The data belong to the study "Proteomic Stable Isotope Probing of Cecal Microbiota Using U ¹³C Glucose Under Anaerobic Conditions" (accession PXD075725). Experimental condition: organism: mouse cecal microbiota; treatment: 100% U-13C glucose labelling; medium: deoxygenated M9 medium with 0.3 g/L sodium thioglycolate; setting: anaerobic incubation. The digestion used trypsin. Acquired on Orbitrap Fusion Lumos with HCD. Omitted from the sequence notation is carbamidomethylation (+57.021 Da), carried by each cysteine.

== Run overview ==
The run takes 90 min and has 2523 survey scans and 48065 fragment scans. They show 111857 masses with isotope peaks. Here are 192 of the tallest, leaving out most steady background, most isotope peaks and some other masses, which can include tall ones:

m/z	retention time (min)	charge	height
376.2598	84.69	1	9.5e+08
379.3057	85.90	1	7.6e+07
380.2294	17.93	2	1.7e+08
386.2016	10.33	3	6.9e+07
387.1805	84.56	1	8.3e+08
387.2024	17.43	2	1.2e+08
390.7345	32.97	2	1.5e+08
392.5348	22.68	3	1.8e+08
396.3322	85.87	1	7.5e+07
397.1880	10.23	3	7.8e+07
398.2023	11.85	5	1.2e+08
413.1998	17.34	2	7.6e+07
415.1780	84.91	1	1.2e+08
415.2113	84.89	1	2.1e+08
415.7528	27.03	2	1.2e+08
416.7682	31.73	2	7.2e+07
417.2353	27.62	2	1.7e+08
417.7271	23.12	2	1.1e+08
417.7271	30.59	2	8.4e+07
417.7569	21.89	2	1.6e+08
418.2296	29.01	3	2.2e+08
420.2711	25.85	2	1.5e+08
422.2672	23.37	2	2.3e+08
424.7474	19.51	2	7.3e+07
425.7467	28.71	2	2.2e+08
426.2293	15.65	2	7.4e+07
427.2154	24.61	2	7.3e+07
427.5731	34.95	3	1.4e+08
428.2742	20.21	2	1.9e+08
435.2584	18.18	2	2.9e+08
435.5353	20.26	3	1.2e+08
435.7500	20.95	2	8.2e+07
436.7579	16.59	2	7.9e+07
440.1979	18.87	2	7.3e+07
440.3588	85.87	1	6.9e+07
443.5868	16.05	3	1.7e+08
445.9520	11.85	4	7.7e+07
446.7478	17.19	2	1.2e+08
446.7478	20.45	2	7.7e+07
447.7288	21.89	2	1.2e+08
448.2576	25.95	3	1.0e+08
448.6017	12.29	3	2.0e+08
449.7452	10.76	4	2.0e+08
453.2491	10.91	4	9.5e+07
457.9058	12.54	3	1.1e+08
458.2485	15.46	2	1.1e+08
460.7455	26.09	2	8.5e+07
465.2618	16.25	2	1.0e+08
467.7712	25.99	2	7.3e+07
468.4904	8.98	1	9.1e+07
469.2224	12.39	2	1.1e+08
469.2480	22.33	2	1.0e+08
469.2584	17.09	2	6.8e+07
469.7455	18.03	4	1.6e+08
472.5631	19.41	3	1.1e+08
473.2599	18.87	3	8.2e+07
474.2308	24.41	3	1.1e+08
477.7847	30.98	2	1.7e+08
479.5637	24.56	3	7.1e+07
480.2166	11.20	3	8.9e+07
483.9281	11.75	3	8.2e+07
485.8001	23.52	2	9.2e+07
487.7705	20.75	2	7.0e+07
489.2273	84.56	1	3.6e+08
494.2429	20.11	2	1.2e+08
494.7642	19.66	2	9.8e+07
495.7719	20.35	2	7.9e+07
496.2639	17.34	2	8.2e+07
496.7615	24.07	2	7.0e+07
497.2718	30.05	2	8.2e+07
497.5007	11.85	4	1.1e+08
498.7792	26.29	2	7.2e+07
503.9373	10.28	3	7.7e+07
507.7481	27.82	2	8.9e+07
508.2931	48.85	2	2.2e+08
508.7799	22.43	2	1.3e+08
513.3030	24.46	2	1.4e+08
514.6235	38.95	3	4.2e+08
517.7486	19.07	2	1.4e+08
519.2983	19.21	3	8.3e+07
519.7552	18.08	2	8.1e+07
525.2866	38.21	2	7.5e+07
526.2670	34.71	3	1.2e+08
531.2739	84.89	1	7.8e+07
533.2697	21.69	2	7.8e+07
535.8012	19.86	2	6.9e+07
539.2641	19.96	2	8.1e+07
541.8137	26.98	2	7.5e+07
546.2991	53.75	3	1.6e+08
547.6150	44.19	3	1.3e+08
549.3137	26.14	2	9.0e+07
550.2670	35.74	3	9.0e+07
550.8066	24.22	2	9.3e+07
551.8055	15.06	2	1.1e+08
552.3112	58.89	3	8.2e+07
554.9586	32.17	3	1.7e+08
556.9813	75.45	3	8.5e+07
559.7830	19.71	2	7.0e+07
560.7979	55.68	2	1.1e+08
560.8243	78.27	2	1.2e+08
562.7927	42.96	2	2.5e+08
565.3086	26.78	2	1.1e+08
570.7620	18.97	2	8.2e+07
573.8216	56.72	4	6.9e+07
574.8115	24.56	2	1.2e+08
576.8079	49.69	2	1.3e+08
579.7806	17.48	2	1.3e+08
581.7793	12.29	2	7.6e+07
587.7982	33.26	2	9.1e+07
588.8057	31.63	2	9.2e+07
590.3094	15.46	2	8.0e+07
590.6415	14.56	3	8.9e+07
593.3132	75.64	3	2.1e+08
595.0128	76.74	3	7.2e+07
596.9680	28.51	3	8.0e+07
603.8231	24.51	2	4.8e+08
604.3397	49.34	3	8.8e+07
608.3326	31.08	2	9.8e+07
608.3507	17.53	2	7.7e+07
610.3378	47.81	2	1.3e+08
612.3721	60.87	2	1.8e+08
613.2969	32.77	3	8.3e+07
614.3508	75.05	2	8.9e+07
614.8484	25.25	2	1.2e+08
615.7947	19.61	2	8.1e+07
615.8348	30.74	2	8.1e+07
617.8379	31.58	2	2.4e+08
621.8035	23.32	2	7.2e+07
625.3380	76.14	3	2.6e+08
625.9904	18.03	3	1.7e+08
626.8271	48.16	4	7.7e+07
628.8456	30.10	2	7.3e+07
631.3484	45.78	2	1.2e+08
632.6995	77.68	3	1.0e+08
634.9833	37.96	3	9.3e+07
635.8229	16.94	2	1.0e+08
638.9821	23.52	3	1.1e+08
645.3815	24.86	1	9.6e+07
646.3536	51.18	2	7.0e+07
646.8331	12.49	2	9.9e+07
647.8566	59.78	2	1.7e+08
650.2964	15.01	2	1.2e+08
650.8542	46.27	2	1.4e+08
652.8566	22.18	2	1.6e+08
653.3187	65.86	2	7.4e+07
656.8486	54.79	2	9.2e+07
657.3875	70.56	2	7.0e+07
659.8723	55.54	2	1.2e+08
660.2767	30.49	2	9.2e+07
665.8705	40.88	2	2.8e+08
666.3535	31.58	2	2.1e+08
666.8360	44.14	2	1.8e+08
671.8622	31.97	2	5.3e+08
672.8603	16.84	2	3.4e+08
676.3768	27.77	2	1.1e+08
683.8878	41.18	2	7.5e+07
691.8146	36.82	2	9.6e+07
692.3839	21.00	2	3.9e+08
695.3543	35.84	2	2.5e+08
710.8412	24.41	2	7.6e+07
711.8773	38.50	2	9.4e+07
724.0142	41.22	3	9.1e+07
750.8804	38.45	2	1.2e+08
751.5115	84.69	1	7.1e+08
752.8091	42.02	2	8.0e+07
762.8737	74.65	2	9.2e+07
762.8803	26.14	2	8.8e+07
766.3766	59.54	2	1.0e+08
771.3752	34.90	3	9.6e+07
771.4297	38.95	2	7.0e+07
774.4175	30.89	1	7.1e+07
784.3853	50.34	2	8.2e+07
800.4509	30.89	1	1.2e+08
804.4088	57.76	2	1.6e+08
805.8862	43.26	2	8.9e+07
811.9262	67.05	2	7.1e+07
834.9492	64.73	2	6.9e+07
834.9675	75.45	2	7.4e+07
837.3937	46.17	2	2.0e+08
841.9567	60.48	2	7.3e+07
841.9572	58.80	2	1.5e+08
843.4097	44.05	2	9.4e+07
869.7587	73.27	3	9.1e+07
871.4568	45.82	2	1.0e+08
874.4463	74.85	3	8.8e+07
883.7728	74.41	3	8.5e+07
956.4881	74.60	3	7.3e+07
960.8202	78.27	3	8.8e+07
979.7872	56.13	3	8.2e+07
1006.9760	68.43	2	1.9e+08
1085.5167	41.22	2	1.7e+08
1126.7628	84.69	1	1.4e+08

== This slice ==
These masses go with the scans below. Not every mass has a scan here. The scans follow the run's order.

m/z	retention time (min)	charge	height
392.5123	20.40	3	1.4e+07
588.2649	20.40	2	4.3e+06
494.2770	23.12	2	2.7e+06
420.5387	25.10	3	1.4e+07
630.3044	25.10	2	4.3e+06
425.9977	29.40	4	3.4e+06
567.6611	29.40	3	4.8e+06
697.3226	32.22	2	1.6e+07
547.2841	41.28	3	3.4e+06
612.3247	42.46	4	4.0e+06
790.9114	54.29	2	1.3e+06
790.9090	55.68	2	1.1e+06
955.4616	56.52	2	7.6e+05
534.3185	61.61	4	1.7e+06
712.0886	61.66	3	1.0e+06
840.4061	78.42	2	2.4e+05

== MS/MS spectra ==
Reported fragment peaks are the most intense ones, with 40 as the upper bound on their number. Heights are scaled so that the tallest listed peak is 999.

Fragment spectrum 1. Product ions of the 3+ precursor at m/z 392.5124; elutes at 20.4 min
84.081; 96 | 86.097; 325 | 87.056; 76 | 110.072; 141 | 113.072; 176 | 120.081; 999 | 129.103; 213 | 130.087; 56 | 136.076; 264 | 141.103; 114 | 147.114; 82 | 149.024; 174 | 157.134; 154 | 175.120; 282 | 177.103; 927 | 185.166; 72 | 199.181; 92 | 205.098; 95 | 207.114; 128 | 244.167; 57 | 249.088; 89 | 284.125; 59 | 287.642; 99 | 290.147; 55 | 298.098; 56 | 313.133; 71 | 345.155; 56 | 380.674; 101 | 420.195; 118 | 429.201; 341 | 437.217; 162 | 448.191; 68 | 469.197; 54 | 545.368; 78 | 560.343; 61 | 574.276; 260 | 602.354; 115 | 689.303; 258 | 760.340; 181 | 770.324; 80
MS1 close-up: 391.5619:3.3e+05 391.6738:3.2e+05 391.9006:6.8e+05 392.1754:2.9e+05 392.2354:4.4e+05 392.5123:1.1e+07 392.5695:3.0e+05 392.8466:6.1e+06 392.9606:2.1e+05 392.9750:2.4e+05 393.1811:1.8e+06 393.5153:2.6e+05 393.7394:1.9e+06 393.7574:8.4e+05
Peak labels:
  175.120 y1 +R
  290.147 y2 +D
  437.217 y3 +F
  574.276 y4 +H
  287.642 y4^2
  689.303 y5 +D
  345.155 y5^2
  760.340 y6 +A
  380.674 y6^2
  429.201 y7^2 +P
  205.098 b2 +GF
  177.103 a2
  284.125 int(PAD)
  87.056 N immonium
  110.072 H immonium
  120.081 F immonium
Peptide call: GFNPADHFDR
Estimated probability: 99%

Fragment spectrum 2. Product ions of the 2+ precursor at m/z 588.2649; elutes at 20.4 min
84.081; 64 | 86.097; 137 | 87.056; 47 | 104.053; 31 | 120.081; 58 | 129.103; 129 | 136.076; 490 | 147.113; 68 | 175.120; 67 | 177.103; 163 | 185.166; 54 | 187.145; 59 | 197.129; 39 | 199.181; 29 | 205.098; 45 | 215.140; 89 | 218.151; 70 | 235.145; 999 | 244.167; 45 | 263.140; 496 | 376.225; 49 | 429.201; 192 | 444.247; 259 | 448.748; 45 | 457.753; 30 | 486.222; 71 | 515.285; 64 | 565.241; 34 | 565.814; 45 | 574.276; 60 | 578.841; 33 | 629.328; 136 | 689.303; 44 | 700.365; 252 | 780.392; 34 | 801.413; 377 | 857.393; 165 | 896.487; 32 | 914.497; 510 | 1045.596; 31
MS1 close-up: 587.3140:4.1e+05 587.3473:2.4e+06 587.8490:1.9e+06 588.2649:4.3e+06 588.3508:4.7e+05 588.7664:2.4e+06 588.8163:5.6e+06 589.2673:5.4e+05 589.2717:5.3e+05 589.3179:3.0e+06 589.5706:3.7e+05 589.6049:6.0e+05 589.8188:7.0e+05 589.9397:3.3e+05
The same neutral mass as scan 1, at another charge and at about the same time. Recurring here: that scan's b2, y1, y4, y5 and y7^2.
Peak labels:
  175.120 y1 +R
  574.276 y4 +HFD
  689.303 y5 +D
  857.393 y7 +PA
  429.201 y7^2
  486.222 y8^2 +N
  205.098 b2 +GF
  177.103 a2
  87.056 N immonium
  120.081 F immonium
Peptide call: GFNPADHFDR
Estimated probability: 99%
Another precursor seems to contribute: YVLTANAPEAK/2 at m/z 588.82, with y1 147.113, y2 218.151, b2 263.140, b3 376.225, y4 444.247, y5 515.285, y6 629.328, y7 700.365, y8 801.413, y9 914.497

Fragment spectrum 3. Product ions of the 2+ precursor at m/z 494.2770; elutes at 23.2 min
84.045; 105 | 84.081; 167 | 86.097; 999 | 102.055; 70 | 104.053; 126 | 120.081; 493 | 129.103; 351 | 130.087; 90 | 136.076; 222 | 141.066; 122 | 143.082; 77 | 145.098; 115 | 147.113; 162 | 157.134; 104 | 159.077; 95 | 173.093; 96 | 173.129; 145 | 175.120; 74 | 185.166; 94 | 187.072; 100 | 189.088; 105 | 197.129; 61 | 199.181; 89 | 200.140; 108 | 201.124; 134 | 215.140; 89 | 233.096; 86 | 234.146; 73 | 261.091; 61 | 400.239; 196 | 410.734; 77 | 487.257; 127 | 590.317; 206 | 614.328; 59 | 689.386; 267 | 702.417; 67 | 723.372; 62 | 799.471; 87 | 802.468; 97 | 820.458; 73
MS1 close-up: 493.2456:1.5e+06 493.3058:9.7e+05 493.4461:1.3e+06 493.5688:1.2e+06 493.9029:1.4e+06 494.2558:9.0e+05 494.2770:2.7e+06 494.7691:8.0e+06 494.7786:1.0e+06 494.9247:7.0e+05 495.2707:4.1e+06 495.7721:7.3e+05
Peak labels:
  175.120 y1 +R
  702.417 y6
  799.471 y7 +P
  400.239 y7^2
  189.088 b2 +ST
  84.045 E-H2O immonium
  86.097 L/I immonium
  102.055 E immonium
Peptide call: STPTEALLR
Estimated probability: 40%

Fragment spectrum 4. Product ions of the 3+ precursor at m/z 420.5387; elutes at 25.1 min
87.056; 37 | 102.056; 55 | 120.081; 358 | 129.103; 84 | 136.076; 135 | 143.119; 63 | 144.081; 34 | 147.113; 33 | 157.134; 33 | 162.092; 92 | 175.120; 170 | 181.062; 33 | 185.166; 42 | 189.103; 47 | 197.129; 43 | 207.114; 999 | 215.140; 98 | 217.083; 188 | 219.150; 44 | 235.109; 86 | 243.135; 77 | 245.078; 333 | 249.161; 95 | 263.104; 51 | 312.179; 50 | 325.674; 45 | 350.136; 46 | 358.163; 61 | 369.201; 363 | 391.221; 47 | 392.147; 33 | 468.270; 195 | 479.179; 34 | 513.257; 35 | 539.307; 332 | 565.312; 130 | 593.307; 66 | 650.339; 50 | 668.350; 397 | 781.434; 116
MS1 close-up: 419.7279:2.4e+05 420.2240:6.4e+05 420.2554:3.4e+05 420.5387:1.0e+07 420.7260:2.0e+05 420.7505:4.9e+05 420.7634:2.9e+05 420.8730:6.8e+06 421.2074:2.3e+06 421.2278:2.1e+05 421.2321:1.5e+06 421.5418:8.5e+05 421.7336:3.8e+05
Peak labels:
  175.120 y1 +R
  312.179 y2 +H
  369.201 y3 +G
  468.270 y4 +V
  539.307 y5 +A
  668.350 y6 +E
  781.434 y7 +I
  391.221 y7^2
  513.257 y9^2 +DE
  235.109 b2 +SF
  350.136 b3 +D
  479.179 b4 +E
  650.339 y6-H2O
  325.674 y6-H2O^2
  207.114 a2
  215.140 int(EI-CO)
  217.083 int(DE-CO)
  243.135 int(EI)
  245.078 int(DE)
  263.104 int(FD)
  358.163 int(DEI)
  392.147 int(FDE)
  102.056 E immonium
  120.081 F immonium
Peptide call: SFDEIEAVGHR
Estimated probability: 99%

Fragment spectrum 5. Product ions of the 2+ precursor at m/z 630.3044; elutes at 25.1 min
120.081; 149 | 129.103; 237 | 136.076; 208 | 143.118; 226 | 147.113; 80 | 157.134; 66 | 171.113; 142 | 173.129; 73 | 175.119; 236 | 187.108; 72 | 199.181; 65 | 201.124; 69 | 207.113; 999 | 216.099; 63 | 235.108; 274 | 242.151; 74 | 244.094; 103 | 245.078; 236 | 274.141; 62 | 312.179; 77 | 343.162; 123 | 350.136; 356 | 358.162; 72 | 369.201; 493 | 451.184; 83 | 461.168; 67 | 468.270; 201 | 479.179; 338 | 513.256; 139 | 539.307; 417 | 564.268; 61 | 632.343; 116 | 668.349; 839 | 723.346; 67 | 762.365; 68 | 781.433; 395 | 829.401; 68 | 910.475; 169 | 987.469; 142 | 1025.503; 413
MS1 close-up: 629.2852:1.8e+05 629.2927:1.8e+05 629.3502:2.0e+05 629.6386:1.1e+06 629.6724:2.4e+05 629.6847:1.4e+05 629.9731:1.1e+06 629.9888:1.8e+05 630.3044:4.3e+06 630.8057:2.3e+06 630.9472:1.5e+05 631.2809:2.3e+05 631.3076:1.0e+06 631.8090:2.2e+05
Same neutral mass as scan 4, in a different charge state and at about the same time. Recurring here: scan 4's y1, y2, y3, y4, y5, y6, y7 and y9^2.
Peak labels:
  175.119 y1 +R
  312.179 y2 +H
  369.201 y3 +G
  468.270 y4 +V
  539.307 y5 +A
  668.349 y6 +E
  781.433 y7 +I
  910.475 y8 +E
  1025.503 y9 +D
  513.256 y9^2
  235.108 b2 +SF
  350.136 b3 +D
  479.179 b4 +E
  461.168 b4-H2O
  207.113 a2
  451.184 a4
  143.118 int(AV-CO)
  171.113 int(AV)
  245.078 int(DE)
  358.162 int(DEI)
  120.081 F immonium
Peptide call: SFDEIEAVGHR
Estimated probability: 99%

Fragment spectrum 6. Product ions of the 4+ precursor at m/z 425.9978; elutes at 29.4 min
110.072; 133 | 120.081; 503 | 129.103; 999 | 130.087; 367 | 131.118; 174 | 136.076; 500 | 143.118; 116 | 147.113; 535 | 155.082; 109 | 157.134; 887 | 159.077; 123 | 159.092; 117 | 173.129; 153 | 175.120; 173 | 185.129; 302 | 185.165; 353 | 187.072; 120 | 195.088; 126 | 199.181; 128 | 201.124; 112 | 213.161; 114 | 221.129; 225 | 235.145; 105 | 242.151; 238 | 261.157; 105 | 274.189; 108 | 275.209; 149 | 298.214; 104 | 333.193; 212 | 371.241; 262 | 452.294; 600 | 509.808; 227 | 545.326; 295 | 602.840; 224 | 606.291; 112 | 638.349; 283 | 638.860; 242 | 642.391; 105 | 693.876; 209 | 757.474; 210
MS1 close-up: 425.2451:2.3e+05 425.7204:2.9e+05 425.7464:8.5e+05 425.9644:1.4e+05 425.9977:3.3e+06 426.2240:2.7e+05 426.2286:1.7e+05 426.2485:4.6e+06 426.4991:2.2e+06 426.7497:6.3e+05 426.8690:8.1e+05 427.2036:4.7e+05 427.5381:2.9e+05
Peak labels:
  147.113 y1 +K
  275.209 y2 +K
  452.294 y7^2
  509.808 y8^2 +D
  545.326 y9^2 +A
  602.840 y10^2 +D
  185.129 b2 +AL
  298.214 b3 +L
  129.103 y1-H2O
  130.087 y1-NH3
  693.876 y12-NH3^2
  157.134 a2
  159.077 int(AD-CO)
  185.165 int(VL-CO)
  187.072 int(AD)
  213.161 int(VL)
  242.151 int(LQ)
  136.076 Y immonium
Peptide call: ALLQADADYRPVLKK
Estimated probability: 99%

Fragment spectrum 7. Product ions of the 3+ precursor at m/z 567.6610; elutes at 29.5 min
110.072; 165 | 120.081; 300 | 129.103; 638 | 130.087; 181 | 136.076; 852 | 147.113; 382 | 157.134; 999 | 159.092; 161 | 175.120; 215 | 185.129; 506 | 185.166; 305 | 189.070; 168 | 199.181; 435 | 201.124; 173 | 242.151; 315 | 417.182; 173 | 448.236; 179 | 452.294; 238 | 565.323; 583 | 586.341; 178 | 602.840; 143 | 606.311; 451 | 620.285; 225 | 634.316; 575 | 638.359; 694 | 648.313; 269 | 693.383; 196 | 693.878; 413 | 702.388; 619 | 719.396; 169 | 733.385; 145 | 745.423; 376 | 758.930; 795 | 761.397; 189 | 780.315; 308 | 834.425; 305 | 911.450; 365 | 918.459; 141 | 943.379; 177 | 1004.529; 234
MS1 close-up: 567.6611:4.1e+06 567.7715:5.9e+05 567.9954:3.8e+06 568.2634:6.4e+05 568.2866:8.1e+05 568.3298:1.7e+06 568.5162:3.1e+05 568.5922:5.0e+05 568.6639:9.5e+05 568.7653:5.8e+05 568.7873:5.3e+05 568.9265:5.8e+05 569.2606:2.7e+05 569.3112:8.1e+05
Same neutral mass as scan 6, in a different charge state and at about the same time. The peaks in common include that scan's b2, y1, y7^2 and y10^2.
Peak labels:
  147.113 y1 +K
  452.294 y7^2
  602.840 y10^2 +DAD
  638.359 y11^2 +A
  702.388 y12^2 +Q
  758.930 y13^2 +L
  185.129 b2 +AL
  129.103 y1-H2O
  130.087 y1-NH3
  693.383 y12-H2O^2
  693.878 y12-NH3^2
  157.134 a2
  242.151 int(LQ)
  136.076 Y immonium
Peptide call: ALLQADADYRPVLKK
Estimated probability: 90%

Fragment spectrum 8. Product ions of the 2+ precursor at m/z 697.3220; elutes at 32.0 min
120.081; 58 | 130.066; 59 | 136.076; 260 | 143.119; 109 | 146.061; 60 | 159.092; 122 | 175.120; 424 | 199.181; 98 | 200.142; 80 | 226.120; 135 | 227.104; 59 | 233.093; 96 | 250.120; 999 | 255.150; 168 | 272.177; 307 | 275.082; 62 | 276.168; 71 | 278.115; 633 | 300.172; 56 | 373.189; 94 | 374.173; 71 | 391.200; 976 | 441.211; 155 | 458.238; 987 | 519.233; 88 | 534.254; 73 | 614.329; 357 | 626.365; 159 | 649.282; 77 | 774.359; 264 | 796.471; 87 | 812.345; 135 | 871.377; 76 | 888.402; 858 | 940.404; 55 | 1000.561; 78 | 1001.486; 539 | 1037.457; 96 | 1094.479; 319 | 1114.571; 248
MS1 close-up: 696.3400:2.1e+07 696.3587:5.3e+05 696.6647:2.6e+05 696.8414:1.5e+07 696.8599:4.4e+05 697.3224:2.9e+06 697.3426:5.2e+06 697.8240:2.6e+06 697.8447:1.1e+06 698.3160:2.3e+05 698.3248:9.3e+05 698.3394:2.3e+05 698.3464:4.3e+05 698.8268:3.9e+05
Peak labels:
  175.120 y1 +R
  276.168 y2 +T
  534.254 y4 +EE
  649.282 y5 +D
  812.345 y6 +Y
  940.404 y7 +Q
  1037.457 y8 +P
  519.233 y8^2
  1094.479 y9 +G
  300.172 b2 +WL
  272.177 a2
  136.076 Y immonium
  159.092 W immonium
Peptide call: WLGPQYDEETR
Estimated probability: 99%
Another precursor seems to contribute: NYLINCGVPADR/2 at m/z 696.34, with b2 278.115, b3 391.200, y4 458.238, y6 614.329, y7 774.359, y8 888.402, y9 1001.486, y10 1114.571

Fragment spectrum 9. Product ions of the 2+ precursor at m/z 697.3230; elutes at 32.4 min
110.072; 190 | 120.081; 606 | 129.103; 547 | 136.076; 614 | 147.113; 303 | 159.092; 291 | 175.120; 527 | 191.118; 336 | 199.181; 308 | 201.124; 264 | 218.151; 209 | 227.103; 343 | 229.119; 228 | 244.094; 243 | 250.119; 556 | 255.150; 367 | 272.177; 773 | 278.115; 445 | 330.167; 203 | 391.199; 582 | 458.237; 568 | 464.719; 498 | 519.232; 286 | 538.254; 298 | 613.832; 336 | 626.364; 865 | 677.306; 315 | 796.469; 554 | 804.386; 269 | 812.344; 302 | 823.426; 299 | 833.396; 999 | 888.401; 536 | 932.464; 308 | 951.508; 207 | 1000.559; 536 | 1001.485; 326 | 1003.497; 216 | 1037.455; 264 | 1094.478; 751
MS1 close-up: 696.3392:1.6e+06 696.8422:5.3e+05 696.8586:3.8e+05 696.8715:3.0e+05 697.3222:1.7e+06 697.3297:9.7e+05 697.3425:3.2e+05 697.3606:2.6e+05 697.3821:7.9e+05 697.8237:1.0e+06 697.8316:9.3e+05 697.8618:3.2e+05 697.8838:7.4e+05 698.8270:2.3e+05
Same precursor as scan 8 and at about the same time. The peaks in common include that scan's y1, y6, y8, y8^2 and y9.
Peak labels:
  175.120 y1 +R
  812.344 y6
  1037.455 y8 +PQ
  519.232 y8^2
  1094.478 y9 +G
  272.177 a2
  136.076 Y immonium
  159.092 W immonium
Peptide call: WLGPQYDEETR
Estimated probability: 90%
Another precursor seems to contribute: NYLINCGVPADR/2 at m/z 696.34, with b2 278.115, b3 391.199, y4 458.237, y8 888.401, y9 1001.485

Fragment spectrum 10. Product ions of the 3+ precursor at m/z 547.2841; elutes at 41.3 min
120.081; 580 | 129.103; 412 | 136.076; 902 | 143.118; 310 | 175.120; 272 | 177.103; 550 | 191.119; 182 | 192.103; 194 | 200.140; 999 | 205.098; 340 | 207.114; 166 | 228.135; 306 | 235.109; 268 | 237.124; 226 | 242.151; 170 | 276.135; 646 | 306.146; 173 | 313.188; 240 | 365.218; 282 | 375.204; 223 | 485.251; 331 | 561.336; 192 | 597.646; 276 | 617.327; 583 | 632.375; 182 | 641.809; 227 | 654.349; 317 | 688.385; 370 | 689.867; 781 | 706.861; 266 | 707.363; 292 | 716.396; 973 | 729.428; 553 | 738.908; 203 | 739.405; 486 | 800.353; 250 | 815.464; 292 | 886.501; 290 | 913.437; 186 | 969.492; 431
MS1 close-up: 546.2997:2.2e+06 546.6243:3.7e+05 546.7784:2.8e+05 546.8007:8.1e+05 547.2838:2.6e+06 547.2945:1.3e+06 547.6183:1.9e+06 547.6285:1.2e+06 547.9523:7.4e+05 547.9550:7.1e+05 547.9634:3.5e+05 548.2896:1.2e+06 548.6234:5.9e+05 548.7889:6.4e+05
Peak labels:
  175.120 y1 +R
  969.492 y8
  485.251 y8^2
  706.861 y12^2
  228.135 b2 +NI
  641.809 y11-NH3^2
  200.140 a2
  313.188 int(IQA)
  120.081 F immonium
  707.363 y12^2 iso1
Peptide call: NIIQAMPQHGFEVR
Estimated probability: 60%
Another precursor seems to contribute: GFAVVAEEIR/2 at m/z 545.80, with b2 205.098, b3 276.135, b4 375.204, y5 617.327, y6 716.396, y7 815.464, y8 886.501

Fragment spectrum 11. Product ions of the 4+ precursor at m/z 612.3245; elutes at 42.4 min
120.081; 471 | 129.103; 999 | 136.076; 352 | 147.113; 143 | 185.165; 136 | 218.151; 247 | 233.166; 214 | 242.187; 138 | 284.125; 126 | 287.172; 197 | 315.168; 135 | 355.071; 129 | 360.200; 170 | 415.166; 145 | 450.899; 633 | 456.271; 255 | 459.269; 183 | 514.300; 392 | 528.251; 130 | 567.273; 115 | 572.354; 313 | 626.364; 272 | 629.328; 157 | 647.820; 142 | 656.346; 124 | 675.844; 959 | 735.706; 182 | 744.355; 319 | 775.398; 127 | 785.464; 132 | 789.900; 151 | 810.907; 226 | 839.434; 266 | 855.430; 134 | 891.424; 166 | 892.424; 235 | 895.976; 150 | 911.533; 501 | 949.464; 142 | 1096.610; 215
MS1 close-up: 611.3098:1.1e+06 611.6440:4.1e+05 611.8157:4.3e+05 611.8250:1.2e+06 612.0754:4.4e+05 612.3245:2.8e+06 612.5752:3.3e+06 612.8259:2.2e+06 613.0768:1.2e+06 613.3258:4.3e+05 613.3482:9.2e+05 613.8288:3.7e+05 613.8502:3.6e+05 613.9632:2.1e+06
Peak labels:
  147.113 y1 +K
  218.151 y2 +A
  839.434 y8
  675.844 y12^2
  450.899 y12^3
  789.900 y14^2 +ID
  895.976 y16^2 +IV
  735.706 y20^3
  242.187 b2 +KL
  656.346 b6
  1096.610 b10
  129.103 y1-H2O
  284.125 int(PDA)
  415.166 int(PDAM)
  528.251 int(PDAMI)
Peptide call: KLPDAMIVIDPREEHNAVAEAK
Estimated probability: 90%

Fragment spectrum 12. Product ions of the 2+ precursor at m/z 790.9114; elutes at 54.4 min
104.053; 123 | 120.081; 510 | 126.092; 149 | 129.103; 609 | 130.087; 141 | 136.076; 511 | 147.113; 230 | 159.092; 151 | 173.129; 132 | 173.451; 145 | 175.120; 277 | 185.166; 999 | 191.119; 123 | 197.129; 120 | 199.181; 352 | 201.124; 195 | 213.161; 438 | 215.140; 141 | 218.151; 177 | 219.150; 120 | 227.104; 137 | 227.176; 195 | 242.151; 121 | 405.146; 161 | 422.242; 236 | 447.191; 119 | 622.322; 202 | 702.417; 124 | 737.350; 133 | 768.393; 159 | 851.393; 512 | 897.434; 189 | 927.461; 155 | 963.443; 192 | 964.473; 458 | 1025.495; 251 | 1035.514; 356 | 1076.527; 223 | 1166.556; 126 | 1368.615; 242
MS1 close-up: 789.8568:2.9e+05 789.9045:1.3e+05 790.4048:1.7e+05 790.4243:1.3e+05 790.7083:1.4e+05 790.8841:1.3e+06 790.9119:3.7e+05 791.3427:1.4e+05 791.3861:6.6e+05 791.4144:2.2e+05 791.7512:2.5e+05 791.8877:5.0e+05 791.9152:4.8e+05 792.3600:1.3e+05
Peak labels:
  175.120 y1 +R
  768.393 y6
  897.434 y7 +E
  1025.495 y8 +Q
  227.176 b2 +LL
  199.181 a2
  136.076 Y immonium
Peptide call: LLTDIQESYTELR
Estimated probability: 90%
Another precursor seems to contribute: VLSDMAINDAEGFAK/2 at m/z 790.88, with y1 147.113, b2 213.161, y2 218.151, y4 422.242, y6 622.322, y7 737.350, y8 851.393, y9 964.473, y10 1035.514, y11 1166.556, y13 1368.615

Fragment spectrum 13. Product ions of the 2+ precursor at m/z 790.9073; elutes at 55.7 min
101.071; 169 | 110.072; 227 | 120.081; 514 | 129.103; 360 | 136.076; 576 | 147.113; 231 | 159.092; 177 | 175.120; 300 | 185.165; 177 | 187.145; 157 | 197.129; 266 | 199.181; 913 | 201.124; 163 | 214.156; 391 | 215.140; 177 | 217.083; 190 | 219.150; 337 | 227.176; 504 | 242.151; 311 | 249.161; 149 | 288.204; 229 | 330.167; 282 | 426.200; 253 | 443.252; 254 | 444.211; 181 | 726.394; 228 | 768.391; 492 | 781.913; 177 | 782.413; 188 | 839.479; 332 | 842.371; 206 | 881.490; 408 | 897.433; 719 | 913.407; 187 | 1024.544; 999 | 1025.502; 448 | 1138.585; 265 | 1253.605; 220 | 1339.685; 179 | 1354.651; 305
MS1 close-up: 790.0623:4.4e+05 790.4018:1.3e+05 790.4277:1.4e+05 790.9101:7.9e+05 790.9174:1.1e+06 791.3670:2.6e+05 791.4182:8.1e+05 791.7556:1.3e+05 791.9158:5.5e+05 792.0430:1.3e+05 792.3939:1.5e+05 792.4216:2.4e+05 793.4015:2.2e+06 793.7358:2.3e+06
The same precursor as scan 12. Shared peaks include scan 12's b2, y1, y6, y7 and y8.
Peak labels:
  175.120 y1 +R
  288.204 y2 +L
  768.391 y6
  897.433 y7 +E
  1025.502 y8 +Q
  1138.585 y9 +I
  1253.605 y10 +D
  1354.651 y11 +T
  227.176 b2 +LL
  443.252 b4 +TD
  199.181 a2
  781.913 precursor-H2O^2
  187.145 int(LT-CO)
  197.129 int(LT-H2O)
  214.156 int(IQ-CO)
  215.140 int(LT)
  217.083 int(TD)
  242.151 int(IQ)
  330.167 int(LTD)
  101.071 Q immonium
  136.076 Y immonium
  782.413 precursor-H2O^2 iso1
Peptide call: LLTDIQESYTELR
Estimated probability: 90%

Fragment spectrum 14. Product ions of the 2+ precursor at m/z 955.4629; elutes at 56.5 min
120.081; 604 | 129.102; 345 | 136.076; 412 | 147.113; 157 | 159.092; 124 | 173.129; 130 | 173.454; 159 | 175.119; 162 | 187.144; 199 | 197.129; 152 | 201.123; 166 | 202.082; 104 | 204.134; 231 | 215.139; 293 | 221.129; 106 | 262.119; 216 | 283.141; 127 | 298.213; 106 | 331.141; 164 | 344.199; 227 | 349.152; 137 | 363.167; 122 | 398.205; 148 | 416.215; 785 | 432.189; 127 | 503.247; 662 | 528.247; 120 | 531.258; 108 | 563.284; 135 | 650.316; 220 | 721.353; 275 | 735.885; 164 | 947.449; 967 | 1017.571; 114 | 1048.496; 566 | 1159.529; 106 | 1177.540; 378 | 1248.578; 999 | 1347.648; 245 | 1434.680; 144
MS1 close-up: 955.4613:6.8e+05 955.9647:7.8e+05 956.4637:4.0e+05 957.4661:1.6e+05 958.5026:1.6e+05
Peak labels:
  147.113 y1 +K
  204.134 y2 +G
  416.215 y4 +PD
  503.247 y5 +S
  650.316 y6 +F
  721.353 y7 +A
  947.449 y9 +PE
  1048.496 y10 +T
  1177.540 y11 +E
  1248.578 y12 +A
  1347.648 y13 +V
  1434.680 y14 +S
  215.139 b2 +LT
  563.284 b5 +FNS
  129.102 y1-H2O
  398.205 y4-H2O
  1159.529 y11-H2O
  197.129 b2-H2O
  344.199 b3-H2O
  187.144 a2
  202.082 int(NS)
  262.119 int(FN)
  331.141 int(FNS-H2O)
  349.152 int(FNS)
  363.167 int(TFN)
  120.081 F immonium
Peptide call: LTFNSVAETPEAFSPDGK
Estimated probability: 99%

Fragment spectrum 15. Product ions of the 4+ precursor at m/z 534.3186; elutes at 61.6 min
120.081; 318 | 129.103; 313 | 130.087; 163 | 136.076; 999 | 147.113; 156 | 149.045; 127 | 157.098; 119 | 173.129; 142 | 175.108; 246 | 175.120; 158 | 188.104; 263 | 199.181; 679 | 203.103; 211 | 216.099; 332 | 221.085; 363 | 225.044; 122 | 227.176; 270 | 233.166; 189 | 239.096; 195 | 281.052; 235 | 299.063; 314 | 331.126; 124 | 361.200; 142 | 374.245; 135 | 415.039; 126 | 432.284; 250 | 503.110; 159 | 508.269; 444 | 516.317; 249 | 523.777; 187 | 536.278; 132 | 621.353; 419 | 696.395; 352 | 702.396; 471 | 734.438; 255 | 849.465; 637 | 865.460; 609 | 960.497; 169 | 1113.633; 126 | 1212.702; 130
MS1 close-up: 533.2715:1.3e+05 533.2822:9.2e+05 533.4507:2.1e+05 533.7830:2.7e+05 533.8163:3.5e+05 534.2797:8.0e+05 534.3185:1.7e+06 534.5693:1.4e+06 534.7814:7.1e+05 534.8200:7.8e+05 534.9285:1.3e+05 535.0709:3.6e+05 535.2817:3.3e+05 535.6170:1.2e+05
Peak labels:
  147.113 y1 +K
  432.284 y4 +ATI
  696.395 y6 +YT
  227.176 b2 +II
  374.245 b3 +F
  129.103 y1-H2O
  130.087 y1-NH3
  199.181 a2
  120.081 F immonium
  136.076 Y immonium
Peptide call: IIFLKDPVKEVGVYTATIK
Estimated probability: 90%
Another precursor seems to contribute: NTDLLFWR/2 at m/z 532.78, with y1 175.120, b2 216.099, b3 331.126, y2 361.200, y3 508.269, y4 621.353, y5 734.438, y6 849.465

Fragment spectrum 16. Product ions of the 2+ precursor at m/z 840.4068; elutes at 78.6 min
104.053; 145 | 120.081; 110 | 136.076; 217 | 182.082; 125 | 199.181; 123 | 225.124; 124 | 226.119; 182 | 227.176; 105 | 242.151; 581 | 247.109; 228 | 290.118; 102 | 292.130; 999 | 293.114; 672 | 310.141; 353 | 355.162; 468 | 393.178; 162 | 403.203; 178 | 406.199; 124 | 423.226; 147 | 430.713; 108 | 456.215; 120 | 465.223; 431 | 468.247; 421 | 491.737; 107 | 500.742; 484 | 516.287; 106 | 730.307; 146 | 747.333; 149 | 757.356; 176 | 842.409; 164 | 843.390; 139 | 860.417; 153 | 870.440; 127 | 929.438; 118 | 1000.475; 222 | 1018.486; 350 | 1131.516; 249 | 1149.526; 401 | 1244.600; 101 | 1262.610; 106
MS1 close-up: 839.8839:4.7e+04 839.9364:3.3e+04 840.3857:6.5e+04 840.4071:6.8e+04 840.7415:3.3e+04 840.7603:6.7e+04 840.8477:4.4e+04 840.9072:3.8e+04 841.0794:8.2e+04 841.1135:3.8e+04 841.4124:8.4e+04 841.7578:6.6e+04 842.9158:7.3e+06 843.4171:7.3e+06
Peak labels: -
Peptide call: not identified

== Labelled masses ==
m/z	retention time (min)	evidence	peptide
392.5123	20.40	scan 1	GFNPADHFDR
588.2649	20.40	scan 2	GFNPADHFDR
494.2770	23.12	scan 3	STPTEALLR (only a guess)
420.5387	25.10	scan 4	SFDEIEAVGHR
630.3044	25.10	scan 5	SFDEIEAVGHR
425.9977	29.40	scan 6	ALLQADADYRPVLKK
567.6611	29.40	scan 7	ALLQADADYRPVLKK
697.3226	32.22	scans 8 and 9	WLGPQYDEETR
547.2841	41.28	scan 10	NIIQAMPQHGFEVR (uncertain)
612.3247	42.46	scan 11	KLPDAMIVIDPREEHNAVAEAK
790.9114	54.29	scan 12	LLTDIQESYTELR
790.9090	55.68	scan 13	LLTDIQESYTELR
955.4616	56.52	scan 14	LTFNSVAETPEAFSPDGK
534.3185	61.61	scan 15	IIFLKDPVKEVGVYTATIK
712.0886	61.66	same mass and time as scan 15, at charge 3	IIFLKDPVKEVGVYTATIK
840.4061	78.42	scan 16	unknown